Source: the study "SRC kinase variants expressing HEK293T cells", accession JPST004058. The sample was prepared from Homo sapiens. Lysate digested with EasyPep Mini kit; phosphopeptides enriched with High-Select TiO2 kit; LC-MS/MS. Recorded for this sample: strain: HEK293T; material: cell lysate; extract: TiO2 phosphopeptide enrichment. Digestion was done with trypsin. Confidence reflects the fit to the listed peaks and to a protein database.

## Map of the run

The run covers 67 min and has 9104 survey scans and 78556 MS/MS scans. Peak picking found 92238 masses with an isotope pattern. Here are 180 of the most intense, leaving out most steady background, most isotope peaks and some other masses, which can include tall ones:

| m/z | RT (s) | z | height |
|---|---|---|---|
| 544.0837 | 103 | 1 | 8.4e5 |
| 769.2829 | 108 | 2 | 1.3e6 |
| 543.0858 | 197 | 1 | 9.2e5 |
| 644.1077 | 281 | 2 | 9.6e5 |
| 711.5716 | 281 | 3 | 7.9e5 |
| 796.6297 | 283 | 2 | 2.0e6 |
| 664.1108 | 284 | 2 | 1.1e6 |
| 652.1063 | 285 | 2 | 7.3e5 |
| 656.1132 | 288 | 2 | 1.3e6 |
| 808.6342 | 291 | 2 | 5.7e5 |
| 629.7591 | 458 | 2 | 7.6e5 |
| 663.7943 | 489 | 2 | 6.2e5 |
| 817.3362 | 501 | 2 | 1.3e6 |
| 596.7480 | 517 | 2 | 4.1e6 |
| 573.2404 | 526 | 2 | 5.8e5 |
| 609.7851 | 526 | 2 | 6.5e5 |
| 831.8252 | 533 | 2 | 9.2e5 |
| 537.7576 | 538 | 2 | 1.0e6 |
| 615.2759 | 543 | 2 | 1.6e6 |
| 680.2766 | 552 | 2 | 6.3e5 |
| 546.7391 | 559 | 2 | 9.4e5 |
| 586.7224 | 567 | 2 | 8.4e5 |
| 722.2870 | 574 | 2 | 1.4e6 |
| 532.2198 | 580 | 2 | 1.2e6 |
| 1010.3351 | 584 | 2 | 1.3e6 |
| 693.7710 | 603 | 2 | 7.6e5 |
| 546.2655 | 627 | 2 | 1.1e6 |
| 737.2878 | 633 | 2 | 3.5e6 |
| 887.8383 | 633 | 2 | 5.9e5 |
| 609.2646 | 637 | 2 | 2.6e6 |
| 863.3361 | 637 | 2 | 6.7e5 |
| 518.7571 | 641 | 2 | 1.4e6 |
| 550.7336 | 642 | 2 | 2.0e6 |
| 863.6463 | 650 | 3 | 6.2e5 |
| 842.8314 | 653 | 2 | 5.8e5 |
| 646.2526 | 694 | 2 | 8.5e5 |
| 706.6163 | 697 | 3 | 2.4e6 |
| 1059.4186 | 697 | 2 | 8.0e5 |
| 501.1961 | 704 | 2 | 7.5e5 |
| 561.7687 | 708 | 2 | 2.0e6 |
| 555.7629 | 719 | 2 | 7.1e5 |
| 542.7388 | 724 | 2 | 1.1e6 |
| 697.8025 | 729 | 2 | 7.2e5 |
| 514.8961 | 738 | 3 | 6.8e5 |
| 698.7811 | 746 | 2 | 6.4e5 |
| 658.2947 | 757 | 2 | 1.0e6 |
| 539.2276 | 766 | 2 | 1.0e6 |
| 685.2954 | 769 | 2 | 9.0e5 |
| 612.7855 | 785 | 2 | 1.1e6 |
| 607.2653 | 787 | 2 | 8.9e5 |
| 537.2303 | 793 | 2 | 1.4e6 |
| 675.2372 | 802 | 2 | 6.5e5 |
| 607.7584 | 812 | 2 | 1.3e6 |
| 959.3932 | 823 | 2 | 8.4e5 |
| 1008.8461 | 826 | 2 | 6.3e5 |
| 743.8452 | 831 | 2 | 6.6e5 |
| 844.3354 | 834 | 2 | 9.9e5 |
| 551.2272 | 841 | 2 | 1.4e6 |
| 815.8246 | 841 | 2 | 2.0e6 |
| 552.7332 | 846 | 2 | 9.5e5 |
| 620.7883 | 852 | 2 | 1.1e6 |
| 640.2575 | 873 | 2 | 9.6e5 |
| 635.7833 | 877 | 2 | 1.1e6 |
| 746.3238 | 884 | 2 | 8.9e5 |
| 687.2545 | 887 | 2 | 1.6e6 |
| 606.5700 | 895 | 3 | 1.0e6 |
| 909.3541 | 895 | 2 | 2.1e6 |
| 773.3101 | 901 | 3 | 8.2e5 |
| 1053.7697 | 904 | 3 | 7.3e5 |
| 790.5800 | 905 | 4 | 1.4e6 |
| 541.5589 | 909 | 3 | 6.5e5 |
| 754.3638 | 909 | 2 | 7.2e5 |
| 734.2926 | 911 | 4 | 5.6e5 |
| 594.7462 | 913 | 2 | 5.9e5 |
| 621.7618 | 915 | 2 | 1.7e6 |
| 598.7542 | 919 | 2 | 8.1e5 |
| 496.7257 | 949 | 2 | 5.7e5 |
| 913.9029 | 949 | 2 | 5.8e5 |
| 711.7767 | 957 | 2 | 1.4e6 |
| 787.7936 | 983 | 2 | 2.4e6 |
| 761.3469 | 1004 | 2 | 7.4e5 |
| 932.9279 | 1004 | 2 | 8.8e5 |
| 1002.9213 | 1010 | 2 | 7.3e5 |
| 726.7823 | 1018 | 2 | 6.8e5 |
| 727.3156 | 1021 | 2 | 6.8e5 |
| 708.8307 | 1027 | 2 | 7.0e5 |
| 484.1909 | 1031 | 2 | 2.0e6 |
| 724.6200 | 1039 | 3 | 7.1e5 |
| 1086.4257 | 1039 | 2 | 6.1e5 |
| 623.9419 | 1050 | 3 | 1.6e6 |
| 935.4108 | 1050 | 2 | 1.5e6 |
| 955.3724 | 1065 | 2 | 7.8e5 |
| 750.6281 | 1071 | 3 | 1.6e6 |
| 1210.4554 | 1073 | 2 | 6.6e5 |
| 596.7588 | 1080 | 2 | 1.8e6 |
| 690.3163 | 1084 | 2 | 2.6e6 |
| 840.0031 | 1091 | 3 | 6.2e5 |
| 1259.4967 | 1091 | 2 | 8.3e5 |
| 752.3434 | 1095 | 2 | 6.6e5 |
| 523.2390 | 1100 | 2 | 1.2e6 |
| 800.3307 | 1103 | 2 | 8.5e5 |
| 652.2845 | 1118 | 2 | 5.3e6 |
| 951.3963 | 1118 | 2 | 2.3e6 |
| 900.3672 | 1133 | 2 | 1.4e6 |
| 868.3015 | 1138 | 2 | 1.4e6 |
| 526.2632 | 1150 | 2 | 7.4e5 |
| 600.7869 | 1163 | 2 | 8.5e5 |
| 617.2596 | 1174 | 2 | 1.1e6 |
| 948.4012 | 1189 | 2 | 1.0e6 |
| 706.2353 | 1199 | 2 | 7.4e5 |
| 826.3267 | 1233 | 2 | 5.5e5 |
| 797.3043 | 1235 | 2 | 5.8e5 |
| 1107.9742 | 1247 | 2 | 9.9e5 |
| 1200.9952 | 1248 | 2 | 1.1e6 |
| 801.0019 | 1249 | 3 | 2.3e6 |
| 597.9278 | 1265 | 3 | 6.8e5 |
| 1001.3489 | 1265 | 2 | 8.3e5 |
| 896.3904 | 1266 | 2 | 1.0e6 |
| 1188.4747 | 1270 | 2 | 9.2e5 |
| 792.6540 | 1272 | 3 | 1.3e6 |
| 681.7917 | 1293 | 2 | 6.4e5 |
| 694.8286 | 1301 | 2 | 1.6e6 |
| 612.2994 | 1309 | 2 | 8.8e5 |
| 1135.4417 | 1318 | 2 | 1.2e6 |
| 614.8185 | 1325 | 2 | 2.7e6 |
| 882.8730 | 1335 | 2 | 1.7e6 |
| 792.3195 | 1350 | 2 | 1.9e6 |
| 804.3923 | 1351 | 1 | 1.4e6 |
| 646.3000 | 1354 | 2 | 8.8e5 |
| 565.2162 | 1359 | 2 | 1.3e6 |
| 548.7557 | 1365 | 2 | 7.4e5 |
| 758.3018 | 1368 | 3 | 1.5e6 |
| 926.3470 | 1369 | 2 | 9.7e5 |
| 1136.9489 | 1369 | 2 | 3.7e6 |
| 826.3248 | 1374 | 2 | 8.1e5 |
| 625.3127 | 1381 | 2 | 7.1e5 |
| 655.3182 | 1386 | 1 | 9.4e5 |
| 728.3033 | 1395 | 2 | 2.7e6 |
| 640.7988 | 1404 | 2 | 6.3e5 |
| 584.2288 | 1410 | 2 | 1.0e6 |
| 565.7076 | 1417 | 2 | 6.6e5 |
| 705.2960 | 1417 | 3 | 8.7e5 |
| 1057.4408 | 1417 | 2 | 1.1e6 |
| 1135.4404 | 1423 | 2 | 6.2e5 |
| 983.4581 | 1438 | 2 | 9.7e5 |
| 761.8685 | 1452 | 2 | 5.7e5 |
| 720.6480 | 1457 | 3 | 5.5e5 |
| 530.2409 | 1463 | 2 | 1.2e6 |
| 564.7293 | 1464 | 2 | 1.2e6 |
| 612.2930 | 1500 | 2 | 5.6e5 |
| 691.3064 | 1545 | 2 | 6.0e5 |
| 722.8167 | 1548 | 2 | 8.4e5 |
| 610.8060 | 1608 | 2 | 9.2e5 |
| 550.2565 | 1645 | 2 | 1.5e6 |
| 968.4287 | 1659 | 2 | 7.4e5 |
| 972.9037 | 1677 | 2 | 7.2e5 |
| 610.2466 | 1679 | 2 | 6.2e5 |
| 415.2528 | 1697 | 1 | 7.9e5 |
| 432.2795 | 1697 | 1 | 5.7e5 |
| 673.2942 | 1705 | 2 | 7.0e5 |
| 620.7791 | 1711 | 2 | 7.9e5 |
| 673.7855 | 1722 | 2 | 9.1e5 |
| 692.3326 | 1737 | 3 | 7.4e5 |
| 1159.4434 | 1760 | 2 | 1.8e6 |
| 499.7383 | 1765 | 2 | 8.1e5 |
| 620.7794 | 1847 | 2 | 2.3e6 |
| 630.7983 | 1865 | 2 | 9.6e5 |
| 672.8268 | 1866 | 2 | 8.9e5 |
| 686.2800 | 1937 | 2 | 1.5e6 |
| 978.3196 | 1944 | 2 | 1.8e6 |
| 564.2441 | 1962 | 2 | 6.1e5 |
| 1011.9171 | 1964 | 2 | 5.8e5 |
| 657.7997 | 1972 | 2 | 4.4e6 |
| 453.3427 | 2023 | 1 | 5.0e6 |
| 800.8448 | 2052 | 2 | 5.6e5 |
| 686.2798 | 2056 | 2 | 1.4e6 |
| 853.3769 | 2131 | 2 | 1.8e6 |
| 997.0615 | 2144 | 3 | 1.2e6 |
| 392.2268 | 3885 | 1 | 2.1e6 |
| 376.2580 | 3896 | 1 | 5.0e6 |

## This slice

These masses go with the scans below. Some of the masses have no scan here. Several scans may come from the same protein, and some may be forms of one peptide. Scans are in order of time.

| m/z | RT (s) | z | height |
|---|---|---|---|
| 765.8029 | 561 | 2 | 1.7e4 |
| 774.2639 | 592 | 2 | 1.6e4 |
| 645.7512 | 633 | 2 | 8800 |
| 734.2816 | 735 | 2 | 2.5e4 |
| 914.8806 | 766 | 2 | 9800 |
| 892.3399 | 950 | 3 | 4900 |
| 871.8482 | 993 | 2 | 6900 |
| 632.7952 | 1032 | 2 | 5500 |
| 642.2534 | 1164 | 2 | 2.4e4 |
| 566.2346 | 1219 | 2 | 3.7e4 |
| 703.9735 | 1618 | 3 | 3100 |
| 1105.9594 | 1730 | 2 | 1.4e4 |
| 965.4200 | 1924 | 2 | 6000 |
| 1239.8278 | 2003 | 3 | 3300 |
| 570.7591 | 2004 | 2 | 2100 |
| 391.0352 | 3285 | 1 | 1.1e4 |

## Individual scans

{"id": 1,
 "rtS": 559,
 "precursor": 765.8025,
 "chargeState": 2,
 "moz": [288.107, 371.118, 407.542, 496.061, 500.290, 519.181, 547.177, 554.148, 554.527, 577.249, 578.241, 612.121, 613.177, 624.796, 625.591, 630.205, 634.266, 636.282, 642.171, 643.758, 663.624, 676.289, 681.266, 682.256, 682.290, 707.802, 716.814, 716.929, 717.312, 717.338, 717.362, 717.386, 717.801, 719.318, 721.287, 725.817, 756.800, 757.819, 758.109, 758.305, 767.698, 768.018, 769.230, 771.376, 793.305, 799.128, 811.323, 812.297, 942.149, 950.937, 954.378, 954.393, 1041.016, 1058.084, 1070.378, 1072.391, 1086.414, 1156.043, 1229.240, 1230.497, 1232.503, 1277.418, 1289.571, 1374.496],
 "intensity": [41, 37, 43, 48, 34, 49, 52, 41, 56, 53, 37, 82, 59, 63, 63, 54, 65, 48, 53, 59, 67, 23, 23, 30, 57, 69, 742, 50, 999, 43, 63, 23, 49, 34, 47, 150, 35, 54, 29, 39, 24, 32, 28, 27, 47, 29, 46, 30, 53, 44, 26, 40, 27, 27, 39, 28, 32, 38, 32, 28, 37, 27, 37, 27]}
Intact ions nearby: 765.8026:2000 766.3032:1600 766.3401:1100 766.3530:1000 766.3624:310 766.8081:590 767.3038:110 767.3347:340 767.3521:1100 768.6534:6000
Explained peaks: 577.249 y5 | 634.266 y6 | 721.287 y7 | 1374.496 y12 | 681.266 b5 | 643.758 b12-H3PO4²⁺ | 716.814 precursor-H3PO4²⁺ | 756.800 precursor-H2O²⁺ | 717.312 precursor-H3PO4²⁺ isotope
Leading candidate: RVES(+79.97)EESGDEEGK
Conf.: 0.75
Also possible: RVESEES(+79.97)GDEEGK (confidence 0.20)
From: Protein phosphatase 1 regulatory subunit 7 (PPP1R7, Q15435)

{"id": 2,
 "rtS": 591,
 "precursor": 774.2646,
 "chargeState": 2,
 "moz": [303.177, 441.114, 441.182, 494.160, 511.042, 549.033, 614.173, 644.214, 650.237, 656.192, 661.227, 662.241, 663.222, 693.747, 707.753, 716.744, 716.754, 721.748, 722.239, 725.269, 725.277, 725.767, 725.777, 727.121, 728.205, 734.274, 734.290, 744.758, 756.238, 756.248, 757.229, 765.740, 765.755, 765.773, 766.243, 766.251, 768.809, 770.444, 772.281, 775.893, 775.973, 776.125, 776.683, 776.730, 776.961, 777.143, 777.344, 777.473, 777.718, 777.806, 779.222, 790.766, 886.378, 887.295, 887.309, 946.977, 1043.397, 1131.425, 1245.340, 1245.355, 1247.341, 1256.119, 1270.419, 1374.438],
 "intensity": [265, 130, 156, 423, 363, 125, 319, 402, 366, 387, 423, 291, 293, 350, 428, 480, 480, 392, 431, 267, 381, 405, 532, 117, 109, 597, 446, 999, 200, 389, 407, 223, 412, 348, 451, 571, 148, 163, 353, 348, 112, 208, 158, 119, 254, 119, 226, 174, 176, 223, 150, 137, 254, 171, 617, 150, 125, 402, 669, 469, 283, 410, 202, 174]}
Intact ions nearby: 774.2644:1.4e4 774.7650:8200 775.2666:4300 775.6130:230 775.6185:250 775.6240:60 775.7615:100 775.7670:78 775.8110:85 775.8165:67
Explained peaks: 303.177 y3 | 661.227 y5 | 716.754 y10²⁺ | 644.214 b4 | 772.281 b5 | 887.295 b6 | 1245.355 b8 | 1043.397 y8-NH3 | 707.753 y10-H2O²⁺ | 614.173 b8-H2O²⁺ | 725.277 precursor-H3PO4²⁺ | 765.755 precursor-NH3²⁺ | 725.777 precursor-H3PO4²⁺ isotope | 766.251 precursor-NH3²⁺ isotope
Leading candidate: DEY(+79.97)RQDY(+79.97)DAGR
Conf.: 0.99
From: Nuclear cap-binding protein subunit 2 (NCBP2, P52298)

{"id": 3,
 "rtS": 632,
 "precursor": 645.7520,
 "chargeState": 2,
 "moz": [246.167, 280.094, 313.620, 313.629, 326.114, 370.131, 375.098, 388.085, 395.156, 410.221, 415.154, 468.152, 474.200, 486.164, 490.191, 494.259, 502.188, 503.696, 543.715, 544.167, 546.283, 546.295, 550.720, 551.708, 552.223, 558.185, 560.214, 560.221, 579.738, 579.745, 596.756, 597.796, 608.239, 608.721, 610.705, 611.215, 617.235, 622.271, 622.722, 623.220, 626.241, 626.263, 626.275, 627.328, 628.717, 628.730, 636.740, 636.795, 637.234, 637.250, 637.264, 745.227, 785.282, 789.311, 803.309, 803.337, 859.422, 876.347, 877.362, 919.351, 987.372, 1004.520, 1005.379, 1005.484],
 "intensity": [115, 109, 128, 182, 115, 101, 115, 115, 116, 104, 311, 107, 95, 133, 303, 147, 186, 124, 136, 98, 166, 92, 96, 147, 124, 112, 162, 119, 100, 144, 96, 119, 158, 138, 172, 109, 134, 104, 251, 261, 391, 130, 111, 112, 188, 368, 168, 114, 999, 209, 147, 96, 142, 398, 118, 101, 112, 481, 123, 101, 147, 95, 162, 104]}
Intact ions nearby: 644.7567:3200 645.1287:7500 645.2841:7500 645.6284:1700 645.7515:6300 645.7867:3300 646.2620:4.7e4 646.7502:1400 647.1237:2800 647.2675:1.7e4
Explained peaks: 626.241 y4 | 789.311 y5 | 395.156 y5²⁺ | 876.347 y6 | 1005.379 y7 | 560.214 y8²⁺ | 617.235 y9²⁺ | 415.154 b4 | 502.188 b5 | 987.372 y7-H2O | 551.708 y8-NH3²⁺ | 608.721 y9-NH3²⁺ | 785.282 b7-NH3 | 596.756 precursor-H3PO4²⁺ | 636.740 precursor-H2O²⁺ | 637.234 precursor-NH3²⁺
Leading candidate: GNNESYHY(+79.97)AR
Conf.: 0.95
From: 1,4-alpha-glucan-branching enzyme (GBE1, Q04446)

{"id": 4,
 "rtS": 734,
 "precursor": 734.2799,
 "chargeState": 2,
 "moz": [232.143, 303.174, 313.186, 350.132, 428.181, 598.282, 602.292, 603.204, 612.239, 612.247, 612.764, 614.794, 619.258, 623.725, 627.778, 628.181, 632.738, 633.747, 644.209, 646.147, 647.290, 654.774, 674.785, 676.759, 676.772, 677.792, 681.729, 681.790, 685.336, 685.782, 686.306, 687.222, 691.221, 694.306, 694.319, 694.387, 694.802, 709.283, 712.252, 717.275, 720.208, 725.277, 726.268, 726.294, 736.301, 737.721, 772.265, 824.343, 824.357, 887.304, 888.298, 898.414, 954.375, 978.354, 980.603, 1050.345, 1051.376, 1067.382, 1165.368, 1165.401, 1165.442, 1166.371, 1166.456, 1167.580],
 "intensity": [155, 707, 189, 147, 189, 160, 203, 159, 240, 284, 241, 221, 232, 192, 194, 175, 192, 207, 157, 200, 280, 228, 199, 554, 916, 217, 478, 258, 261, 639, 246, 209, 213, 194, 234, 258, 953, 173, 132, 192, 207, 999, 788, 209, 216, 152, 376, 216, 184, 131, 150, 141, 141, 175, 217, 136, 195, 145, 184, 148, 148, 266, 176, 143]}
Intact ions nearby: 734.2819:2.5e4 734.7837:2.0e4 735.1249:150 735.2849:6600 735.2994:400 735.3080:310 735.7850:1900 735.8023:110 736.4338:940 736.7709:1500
Relative to scan 2, the neutral mass is about 79.97 Da lighter. Recurring here: that scan's b4, b5, b6 and y3. Moved by the same mass, divided by the ion's charge: that scan's b8 to 1165.368, y10²⁺ to 676.772.
Explained peaks: 232.143 y2 | 303.174 y3 | 824.357 y7 | 612.247 y9²⁺ | 676.772 y10²⁺ | 644.209 b4 | 772.265 b5 | 887.304 b6 | 1050.345 b7 | 1165.368 b8 | 725.277 precursor-H2O²⁺
Leading candidate: DEY(+79.97)RQDYDAGR
Conf.: 0.99
From: Nuclear cap-binding protein subunit 2 (NCBP2, P52298)

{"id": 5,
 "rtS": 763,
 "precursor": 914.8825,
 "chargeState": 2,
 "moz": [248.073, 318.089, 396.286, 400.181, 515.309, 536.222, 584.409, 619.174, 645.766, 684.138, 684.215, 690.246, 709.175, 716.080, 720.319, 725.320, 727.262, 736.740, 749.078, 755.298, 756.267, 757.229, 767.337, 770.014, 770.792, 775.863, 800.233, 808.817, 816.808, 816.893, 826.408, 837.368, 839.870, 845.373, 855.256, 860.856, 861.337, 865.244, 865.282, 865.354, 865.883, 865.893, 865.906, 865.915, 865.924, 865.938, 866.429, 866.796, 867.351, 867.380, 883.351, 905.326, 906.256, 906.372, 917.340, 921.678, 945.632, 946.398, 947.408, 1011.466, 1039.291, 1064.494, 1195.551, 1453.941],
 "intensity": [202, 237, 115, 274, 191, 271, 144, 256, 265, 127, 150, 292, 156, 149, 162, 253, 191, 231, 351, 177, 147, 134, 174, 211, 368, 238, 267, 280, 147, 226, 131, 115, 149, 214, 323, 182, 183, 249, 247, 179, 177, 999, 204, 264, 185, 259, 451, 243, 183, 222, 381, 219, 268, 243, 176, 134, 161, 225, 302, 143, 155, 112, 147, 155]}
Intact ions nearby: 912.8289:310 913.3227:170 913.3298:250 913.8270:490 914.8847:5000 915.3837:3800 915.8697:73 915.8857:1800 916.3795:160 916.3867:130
Explained peaks: 536.222 y4 | 720.319 y6 | 946.398 y8 | 767.337 y14²⁺ | 684.215 b6 | 883.351 b8 | 400.181 b4-H3PO4 | 865.354 b8-H2O | 1011.466 b10-H3PO4 | 1195.551 b12-H3PO4 | 770.792 b14-NH3²⁺ | 865.893 precursor-H3PO4²⁺ | 906.372 precursor-NH3²⁺
Leading candidate: S(+79.97)KSDGEAKPEPSPS(+79.97)PR
Conf.: 0.70
Also possible: S(+79.97)KSDGEAKPEPS(+79.97)PSPR (confidence 0.10); SKS(+79.97)DGEAKPEPSPS(+79.97)PR (confidence 0.05)
From: DNA (cytosine-5)-methyltransferase 1 (DNMT1, P26358)

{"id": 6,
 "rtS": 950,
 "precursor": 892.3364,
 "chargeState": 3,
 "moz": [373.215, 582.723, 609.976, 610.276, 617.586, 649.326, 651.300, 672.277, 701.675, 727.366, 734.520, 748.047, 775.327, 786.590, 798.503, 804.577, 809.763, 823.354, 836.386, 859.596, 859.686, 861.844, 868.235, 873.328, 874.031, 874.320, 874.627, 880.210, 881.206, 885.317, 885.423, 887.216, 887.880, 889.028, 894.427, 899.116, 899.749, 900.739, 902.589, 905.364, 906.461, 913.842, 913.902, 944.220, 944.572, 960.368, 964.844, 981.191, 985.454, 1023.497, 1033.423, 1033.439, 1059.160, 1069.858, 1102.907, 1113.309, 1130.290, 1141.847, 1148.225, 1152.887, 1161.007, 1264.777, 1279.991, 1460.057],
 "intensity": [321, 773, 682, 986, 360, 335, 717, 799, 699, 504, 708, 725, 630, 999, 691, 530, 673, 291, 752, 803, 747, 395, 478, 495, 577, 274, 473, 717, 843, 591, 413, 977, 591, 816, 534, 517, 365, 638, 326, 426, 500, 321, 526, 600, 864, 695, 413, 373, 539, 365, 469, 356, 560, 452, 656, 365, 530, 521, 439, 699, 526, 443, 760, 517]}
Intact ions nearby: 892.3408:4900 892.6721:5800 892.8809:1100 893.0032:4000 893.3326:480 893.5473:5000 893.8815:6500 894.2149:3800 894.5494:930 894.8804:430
Explained peaks: 373.215 y3 | 582.723 y9²⁺ | 727.366 b7 | 985.454 b9 | 1102.907 b19-H3PO4²⁺ | 859.686 precursor-H3PO4³⁺
Leading candidate: RPSTAVDEEDEDS(+79.97)PSEC(+57.02)HT(+79.97)PEK
Conf.: 0.35
Also possible: RPSTAVDEEDEDS(+79.97)PS(+79.97)EC(+57.02)HTPEK (confidence 0.20)
From: Apoptosis-resistant E3 ubiquitin protein ligase 1 (AREL1, O15033), if the peptide is right

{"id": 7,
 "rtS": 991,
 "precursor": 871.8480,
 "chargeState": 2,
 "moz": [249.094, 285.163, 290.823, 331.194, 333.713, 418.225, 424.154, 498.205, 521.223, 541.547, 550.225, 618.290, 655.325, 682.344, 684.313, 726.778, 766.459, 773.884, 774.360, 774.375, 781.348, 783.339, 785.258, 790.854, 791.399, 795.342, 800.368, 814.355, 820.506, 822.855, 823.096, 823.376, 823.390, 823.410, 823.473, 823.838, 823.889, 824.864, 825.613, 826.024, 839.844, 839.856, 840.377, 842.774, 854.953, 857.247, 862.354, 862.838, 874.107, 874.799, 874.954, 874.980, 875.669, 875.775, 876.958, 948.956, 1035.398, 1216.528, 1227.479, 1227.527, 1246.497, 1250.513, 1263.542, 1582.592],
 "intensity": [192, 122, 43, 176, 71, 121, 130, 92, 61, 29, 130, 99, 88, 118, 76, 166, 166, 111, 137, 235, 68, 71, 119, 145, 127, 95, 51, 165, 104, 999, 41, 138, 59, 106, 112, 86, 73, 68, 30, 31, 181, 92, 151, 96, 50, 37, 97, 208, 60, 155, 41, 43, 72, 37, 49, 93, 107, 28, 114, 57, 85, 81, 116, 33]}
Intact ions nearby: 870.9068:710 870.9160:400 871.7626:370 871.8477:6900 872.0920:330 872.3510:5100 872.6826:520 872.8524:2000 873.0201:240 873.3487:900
Explained peaks: 331.194 y3 | 418.225 y4 | 781.348 y7 | 424.154 b3 | 795.342 b6 | 1227.479 b10-H3PO4 | 822.855 precursor-H3PO4²⁺ | 839.844 precursor-CH4SO²⁺ | 862.838 precursor-H2O²⁺
Leading candidate: FM(+15.99)EQSRS(+79.97)PS(+79.97)VSPSK
Conf.: 0.75
Also possible: FM(+15.99)EQSRS(+79.97)PSVS(+79.97)PSK (confidence 0.10)
From: Syndetin (VPS50, Q96JG6)

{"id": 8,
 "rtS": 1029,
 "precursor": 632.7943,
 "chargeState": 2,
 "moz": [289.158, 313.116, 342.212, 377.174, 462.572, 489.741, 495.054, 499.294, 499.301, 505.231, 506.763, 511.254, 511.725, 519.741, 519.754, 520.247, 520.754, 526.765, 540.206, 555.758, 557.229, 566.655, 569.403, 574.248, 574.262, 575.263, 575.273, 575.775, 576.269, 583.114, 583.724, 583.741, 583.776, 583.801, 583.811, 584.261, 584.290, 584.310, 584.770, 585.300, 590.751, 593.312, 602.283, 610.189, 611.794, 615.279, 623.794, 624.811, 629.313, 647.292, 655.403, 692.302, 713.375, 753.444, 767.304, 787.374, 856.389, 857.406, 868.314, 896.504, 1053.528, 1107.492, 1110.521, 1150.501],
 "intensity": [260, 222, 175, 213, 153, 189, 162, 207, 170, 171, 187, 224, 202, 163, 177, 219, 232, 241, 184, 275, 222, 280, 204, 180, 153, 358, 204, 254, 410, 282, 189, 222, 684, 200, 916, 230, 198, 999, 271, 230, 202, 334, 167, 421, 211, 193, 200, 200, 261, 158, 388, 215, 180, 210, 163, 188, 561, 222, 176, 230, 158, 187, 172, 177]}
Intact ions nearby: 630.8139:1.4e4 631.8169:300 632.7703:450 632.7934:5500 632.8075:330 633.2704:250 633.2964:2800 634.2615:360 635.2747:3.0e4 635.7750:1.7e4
Explained peaks: 289.158 y3 | 499.301 y5 | 655.403 y6 | 1110.521 y9 | 555.758 y9²⁺ | 584.261 y10²⁺ | 610.189 b5 | 1150.501 y10-NH3 | 575.263 y10-H2O²⁺ | 583.811 precursor-H3PO4²⁺ | 623.794 precursor-H2O²⁺ | 584.310 precursor-H3PO4²⁺ isotope
Leading candidate: PGPY(+79.97)DRPIGGR
Conf.: 0.99
From: Heterogeneous nuclear ribonucleoprotein H3 (HNRNPH3, P31942)

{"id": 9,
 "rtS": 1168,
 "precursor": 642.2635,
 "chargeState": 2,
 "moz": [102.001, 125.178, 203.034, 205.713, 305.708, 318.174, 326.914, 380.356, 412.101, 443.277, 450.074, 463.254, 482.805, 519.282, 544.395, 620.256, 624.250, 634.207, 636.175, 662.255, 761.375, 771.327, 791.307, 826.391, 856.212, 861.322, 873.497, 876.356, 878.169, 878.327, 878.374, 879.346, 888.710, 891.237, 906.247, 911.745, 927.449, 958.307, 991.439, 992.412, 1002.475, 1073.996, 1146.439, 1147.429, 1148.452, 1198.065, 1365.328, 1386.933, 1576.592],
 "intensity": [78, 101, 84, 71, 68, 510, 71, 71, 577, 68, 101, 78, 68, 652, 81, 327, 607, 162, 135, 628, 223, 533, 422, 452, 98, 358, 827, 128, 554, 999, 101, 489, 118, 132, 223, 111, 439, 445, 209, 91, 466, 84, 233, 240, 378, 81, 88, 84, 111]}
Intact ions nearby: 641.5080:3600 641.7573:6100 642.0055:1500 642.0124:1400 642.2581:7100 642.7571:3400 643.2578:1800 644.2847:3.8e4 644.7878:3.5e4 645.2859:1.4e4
Explained peaks: 318.174 y3 | 662.255 y5 | 791.307 y6 | 878.327 y7
Leading candidate: EYLSETY(+79.97)GNK
Conf.: 0.90
From: Transcription factor EB (TFEB, P19484)

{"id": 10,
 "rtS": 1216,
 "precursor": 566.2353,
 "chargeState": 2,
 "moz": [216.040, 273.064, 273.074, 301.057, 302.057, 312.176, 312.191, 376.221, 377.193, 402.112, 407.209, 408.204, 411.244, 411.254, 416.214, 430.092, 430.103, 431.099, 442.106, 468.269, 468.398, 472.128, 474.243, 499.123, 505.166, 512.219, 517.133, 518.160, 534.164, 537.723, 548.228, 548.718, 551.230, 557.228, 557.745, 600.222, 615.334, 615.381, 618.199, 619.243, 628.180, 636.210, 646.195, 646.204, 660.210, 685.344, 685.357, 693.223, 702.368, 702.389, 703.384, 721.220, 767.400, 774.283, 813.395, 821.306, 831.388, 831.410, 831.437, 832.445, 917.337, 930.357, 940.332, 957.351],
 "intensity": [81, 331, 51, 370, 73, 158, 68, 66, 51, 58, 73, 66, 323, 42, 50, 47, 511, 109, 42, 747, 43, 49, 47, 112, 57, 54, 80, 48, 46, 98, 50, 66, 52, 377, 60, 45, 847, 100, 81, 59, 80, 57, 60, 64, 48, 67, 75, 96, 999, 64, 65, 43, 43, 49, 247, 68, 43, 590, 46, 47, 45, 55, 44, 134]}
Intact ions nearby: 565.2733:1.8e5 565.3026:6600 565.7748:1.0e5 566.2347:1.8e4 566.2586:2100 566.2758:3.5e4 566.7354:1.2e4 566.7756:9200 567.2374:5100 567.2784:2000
Explained peaks: 312.176 y2 | 411.244 y3 | 468.269 y4 | 615.334 y5 | 702.368 y6 | 831.410 y7 | 416.214 y7²⁺ | 537.723 y8²⁺ | 301.057 b2 | 430.103 b3 | 517.133 b4 | 721.220 b6 | 957.351 b8 | 685.344 y6-NH3 | 813.395 y7-H2O | 407.209 y7-H2O²⁺ | 499.123 b4-H2O | 646.195 b5-H2O | 273.064 a2 | 402.112 a3 | 693.223 a6 | 557.228 precursor-H2O²⁺ | 216.040 imm Y(ph)
Leading candidate: GY(+79.97)ESFGVHR
Conf.: 0.99
From: 1,4-alpha-glucan-branching enzyme (GBE1, Q04446)

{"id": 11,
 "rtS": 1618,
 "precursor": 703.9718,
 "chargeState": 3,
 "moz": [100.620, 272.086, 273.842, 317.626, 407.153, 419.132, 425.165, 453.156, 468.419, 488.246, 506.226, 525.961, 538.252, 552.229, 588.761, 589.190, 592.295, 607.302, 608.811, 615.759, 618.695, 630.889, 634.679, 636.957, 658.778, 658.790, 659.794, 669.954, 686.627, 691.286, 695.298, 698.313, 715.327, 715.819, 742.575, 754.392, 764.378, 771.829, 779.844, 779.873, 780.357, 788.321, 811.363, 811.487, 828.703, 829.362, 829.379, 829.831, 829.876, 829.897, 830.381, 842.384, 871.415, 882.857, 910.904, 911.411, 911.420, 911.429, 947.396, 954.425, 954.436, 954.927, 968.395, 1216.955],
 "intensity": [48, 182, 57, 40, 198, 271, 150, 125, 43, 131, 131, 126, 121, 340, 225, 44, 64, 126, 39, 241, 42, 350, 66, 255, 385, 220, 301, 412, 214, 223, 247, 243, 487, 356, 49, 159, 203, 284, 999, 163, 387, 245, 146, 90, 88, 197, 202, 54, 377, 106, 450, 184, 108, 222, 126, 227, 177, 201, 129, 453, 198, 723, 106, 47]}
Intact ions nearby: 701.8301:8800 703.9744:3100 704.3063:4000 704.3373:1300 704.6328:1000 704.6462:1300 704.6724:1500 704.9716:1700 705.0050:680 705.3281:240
Explained peaks: 658.778 y9²⁺ | 715.327 y10²⁺ | 779.844 y11²⁺ | 829.379 y12²⁺ | 910.904 y13²⁺ | 954.425 y14²⁺ | 453.156 b4 | 552.229 b5 | 968.395 b15²⁺ | 272.086 b3-H2O | 425.165 a4 | 829.876 y12²⁺ isotope | 830.381 y12²⁺ 2nd isotope | 911.411 y13²⁺ isotope | 954.927 y14²⁺ isotope
Leading candidate: SDSYVELSQY(+79.97)RDQHFR
Conf.: 0.90
From: Nuclear cap-binding protein subunit 2 (NCBP2, P52298)

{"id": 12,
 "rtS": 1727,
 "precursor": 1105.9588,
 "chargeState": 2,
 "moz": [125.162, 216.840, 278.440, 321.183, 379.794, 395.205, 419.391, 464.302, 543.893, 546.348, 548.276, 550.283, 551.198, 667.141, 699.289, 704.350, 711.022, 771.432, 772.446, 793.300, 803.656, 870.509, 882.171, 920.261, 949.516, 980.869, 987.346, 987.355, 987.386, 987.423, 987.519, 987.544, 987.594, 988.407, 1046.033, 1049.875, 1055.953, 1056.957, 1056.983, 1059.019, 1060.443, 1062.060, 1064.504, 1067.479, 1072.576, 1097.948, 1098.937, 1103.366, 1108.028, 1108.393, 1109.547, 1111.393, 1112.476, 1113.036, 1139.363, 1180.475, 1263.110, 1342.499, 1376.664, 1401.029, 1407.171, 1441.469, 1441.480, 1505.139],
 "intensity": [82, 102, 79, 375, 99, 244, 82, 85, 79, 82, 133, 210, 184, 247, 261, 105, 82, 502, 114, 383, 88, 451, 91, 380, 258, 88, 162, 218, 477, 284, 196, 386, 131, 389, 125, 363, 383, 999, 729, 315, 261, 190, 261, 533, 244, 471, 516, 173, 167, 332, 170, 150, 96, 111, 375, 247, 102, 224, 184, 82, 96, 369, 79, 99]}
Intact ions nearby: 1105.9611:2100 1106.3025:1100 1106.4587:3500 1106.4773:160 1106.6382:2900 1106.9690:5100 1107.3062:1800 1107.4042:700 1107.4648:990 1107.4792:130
Explained peaks: 771.432 y6 | 870.509 y7 | 1072.576 y9 | 1139.363 b9 | 920.261 b7-NH3 | 1342.499 b12-H3PO4 | 1056.983 precursor-H3PO4²⁺
Leading candidate: S(+79.97)AYQEYDSDSDVPEELKR
Conf.: 0.45
Also possible: SAYQEY(+79.97)DSDSDVPEELKR (confidence 0.05)
From: Syndetin (VPS50, Q96JG6), if the peptide is right

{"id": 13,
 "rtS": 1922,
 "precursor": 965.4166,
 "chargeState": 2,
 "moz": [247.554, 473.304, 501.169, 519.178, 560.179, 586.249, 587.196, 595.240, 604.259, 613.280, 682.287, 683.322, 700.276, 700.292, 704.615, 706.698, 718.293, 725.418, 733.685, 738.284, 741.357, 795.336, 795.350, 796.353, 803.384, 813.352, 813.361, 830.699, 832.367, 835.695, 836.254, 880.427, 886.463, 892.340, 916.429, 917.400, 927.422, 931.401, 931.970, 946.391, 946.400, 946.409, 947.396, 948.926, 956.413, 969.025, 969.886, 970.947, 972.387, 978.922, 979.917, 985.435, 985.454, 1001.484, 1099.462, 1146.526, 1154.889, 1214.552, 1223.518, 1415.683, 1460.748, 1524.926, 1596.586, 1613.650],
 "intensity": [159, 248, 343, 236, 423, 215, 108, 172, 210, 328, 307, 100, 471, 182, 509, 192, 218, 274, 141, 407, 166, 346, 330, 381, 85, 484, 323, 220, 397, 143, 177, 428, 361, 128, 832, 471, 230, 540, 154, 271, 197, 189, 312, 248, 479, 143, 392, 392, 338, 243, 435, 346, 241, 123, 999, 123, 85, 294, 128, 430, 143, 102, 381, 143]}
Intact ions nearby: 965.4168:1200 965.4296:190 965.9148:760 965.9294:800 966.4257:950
Explained peaks: 473.304 y5 | 741.357 y7 | 927.422 y9 | 1099.462 y11 | 718.293 b7 | 946.400 b9 | 1613.650 b16 | 886.463 y10-H3PO4 | 1001.484 y11-H3PO4 | 700.276 b7-H2O | 813.361 b8-H2O | 916.429 precursor-H3PO4²⁺ | 956.413 precursor-H2O²⁺
Leading candidate: EEDGSLSLDGADS(+79.97)TGVVAK
Conf.: 0.70
Also possible: EEDGSLSLDGADST(+79.97)GVVAK (confidence 0.20)
From: Transcription intermediary factor 1-beta (TRIM28, Q13263)

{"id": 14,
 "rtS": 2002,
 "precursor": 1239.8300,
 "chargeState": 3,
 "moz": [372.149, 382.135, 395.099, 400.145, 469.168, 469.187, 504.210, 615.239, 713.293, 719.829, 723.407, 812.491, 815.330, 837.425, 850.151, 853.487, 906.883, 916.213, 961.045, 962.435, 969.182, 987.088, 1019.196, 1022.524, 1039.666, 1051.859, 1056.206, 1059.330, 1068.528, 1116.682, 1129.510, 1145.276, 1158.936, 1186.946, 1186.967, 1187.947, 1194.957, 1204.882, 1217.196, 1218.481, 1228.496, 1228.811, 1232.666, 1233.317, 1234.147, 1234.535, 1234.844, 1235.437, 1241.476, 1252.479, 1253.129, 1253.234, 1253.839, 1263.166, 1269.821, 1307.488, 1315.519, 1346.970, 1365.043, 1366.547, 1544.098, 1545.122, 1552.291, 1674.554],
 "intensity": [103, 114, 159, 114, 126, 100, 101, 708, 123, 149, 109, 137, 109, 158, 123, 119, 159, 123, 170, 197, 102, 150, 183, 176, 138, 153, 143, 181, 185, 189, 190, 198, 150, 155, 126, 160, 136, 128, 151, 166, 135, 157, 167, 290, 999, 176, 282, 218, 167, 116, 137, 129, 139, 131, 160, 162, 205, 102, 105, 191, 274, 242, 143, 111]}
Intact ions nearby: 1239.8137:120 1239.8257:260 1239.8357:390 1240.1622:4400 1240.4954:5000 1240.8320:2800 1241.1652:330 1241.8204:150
Explained peaks: 723.407 y7 | 1186.967 y22²⁺ | 1315.519 y24²⁺ | 1365.043 y25²⁺ | 504.210 b6 | 400.145 b5-NH3 | 615.239 b7-NH3 | 1234.147 precursor-NH3³⁺
Leading candidate: QGSGSSQPMEVQEGY(+79.97)GFGSGDDPY(+79.97)SSAEPHVSGVK
Conf.: 0.40
From: Transcription intermediary factor 1-beta (TRIM28, Q13263), if the peptide is right

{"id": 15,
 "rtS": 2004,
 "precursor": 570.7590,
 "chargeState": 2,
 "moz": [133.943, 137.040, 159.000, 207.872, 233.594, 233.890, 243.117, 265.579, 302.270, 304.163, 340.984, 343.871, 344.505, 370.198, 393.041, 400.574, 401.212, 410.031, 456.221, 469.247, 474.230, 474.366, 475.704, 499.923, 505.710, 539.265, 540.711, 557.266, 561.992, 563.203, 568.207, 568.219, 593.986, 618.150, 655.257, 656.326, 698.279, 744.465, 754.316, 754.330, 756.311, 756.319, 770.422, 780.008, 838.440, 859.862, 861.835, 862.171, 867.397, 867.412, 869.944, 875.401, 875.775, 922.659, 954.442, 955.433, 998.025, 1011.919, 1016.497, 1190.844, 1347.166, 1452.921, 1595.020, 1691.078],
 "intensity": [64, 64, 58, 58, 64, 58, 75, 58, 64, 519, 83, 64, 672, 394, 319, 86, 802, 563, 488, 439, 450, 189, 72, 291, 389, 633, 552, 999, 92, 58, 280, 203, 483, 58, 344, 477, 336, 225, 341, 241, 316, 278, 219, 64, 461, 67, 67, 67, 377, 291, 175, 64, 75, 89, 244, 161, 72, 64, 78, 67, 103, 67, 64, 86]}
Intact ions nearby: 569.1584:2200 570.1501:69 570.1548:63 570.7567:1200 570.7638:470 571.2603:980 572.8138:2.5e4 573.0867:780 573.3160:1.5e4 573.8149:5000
Explained peaks: 304.163 y2 | 401.212 y3 | 568.207 y4 | 655.257 y5 | 754.316 y6 | 867.397 y7 | 954.442 y8 | 557.266 y5-H3PO4 | 656.326 y6-H3PO4
Leading candidate: WSIVSS(+79.97)PER
Conf.: 0.95
From: Tyrosine-protein phosphatase non-receptor type 13 (PTPN13, Q12923)

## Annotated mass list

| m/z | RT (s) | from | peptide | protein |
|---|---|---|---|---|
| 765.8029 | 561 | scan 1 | RVES(+79.97)EESGDEEGK (site uncertain) | PPP1R7 |
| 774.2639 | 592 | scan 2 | DEY(+79.97)RQDY(+79.97)DAGR | NCBP2 |
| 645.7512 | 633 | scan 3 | GNNESYHY(+79.97)AR | GBE1 |
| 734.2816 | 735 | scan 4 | DEY(+79.97)RQDYDAGR | NCBP2 |
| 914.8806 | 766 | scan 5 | S(+79.97)KSDGEAKPEPSPS(+79.97)PR (site uncertain) | DNMT1 |
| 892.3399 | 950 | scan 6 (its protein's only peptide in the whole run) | RPSTAVDEEDEDS(+79.97)PSEC(+57.02)HT(+79.97)PEK (only a guess) | AREL1, if the peptide is right (rests on one peptide) |
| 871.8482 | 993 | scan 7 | FM(+15.99)EQSRS(+79.97)PS(+79.97)VSPSK (site uncertain) | VPS50 |
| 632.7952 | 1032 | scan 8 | PGPY(+79.97)DRPIGGR | HNRNPH3 |
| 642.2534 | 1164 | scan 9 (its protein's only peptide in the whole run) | EYLSETY(+79.97)GNK | TFEB (rests on one peptide) |
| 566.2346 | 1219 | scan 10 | GY(+79.97)ESFGVHR | GBE1 |
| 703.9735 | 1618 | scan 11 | SDSYVELSQY(+79.97)RDQHFR | NCBP2 |
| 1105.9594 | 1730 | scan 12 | S(+79.97)AYQEYDSDSDVPEELKR (only a guess) | VPS50, if the peptide is right |
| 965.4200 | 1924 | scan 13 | EEDGSLSLDGADS(+79.97)TGVVAK (site uncertain) | TRIM28 |
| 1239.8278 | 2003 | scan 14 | QGSGSSQPMEVQEGY(+79.97)GFGSGDDPY(+79.97)SSAEPHVSGVK (only a guess) | TRIM28, if the peptide is right |
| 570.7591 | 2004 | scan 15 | WSIVSS(+79.97)PER | PTPN13 |
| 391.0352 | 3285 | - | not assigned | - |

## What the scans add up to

- Scans 2, 4 and 11: 2 peptides of Nuclear cap-binding protein subunit 2 (NCBP2, P52298). These scans cover residues 11-26 and 136-146 of its 156 residues.
- Scans 3 and 10: 2 peptides of 1,4-alpha-glucan-branching enzyme (GBE1, Q04446). These scans cover residues 72-80 and 555-564 of its 702 residues.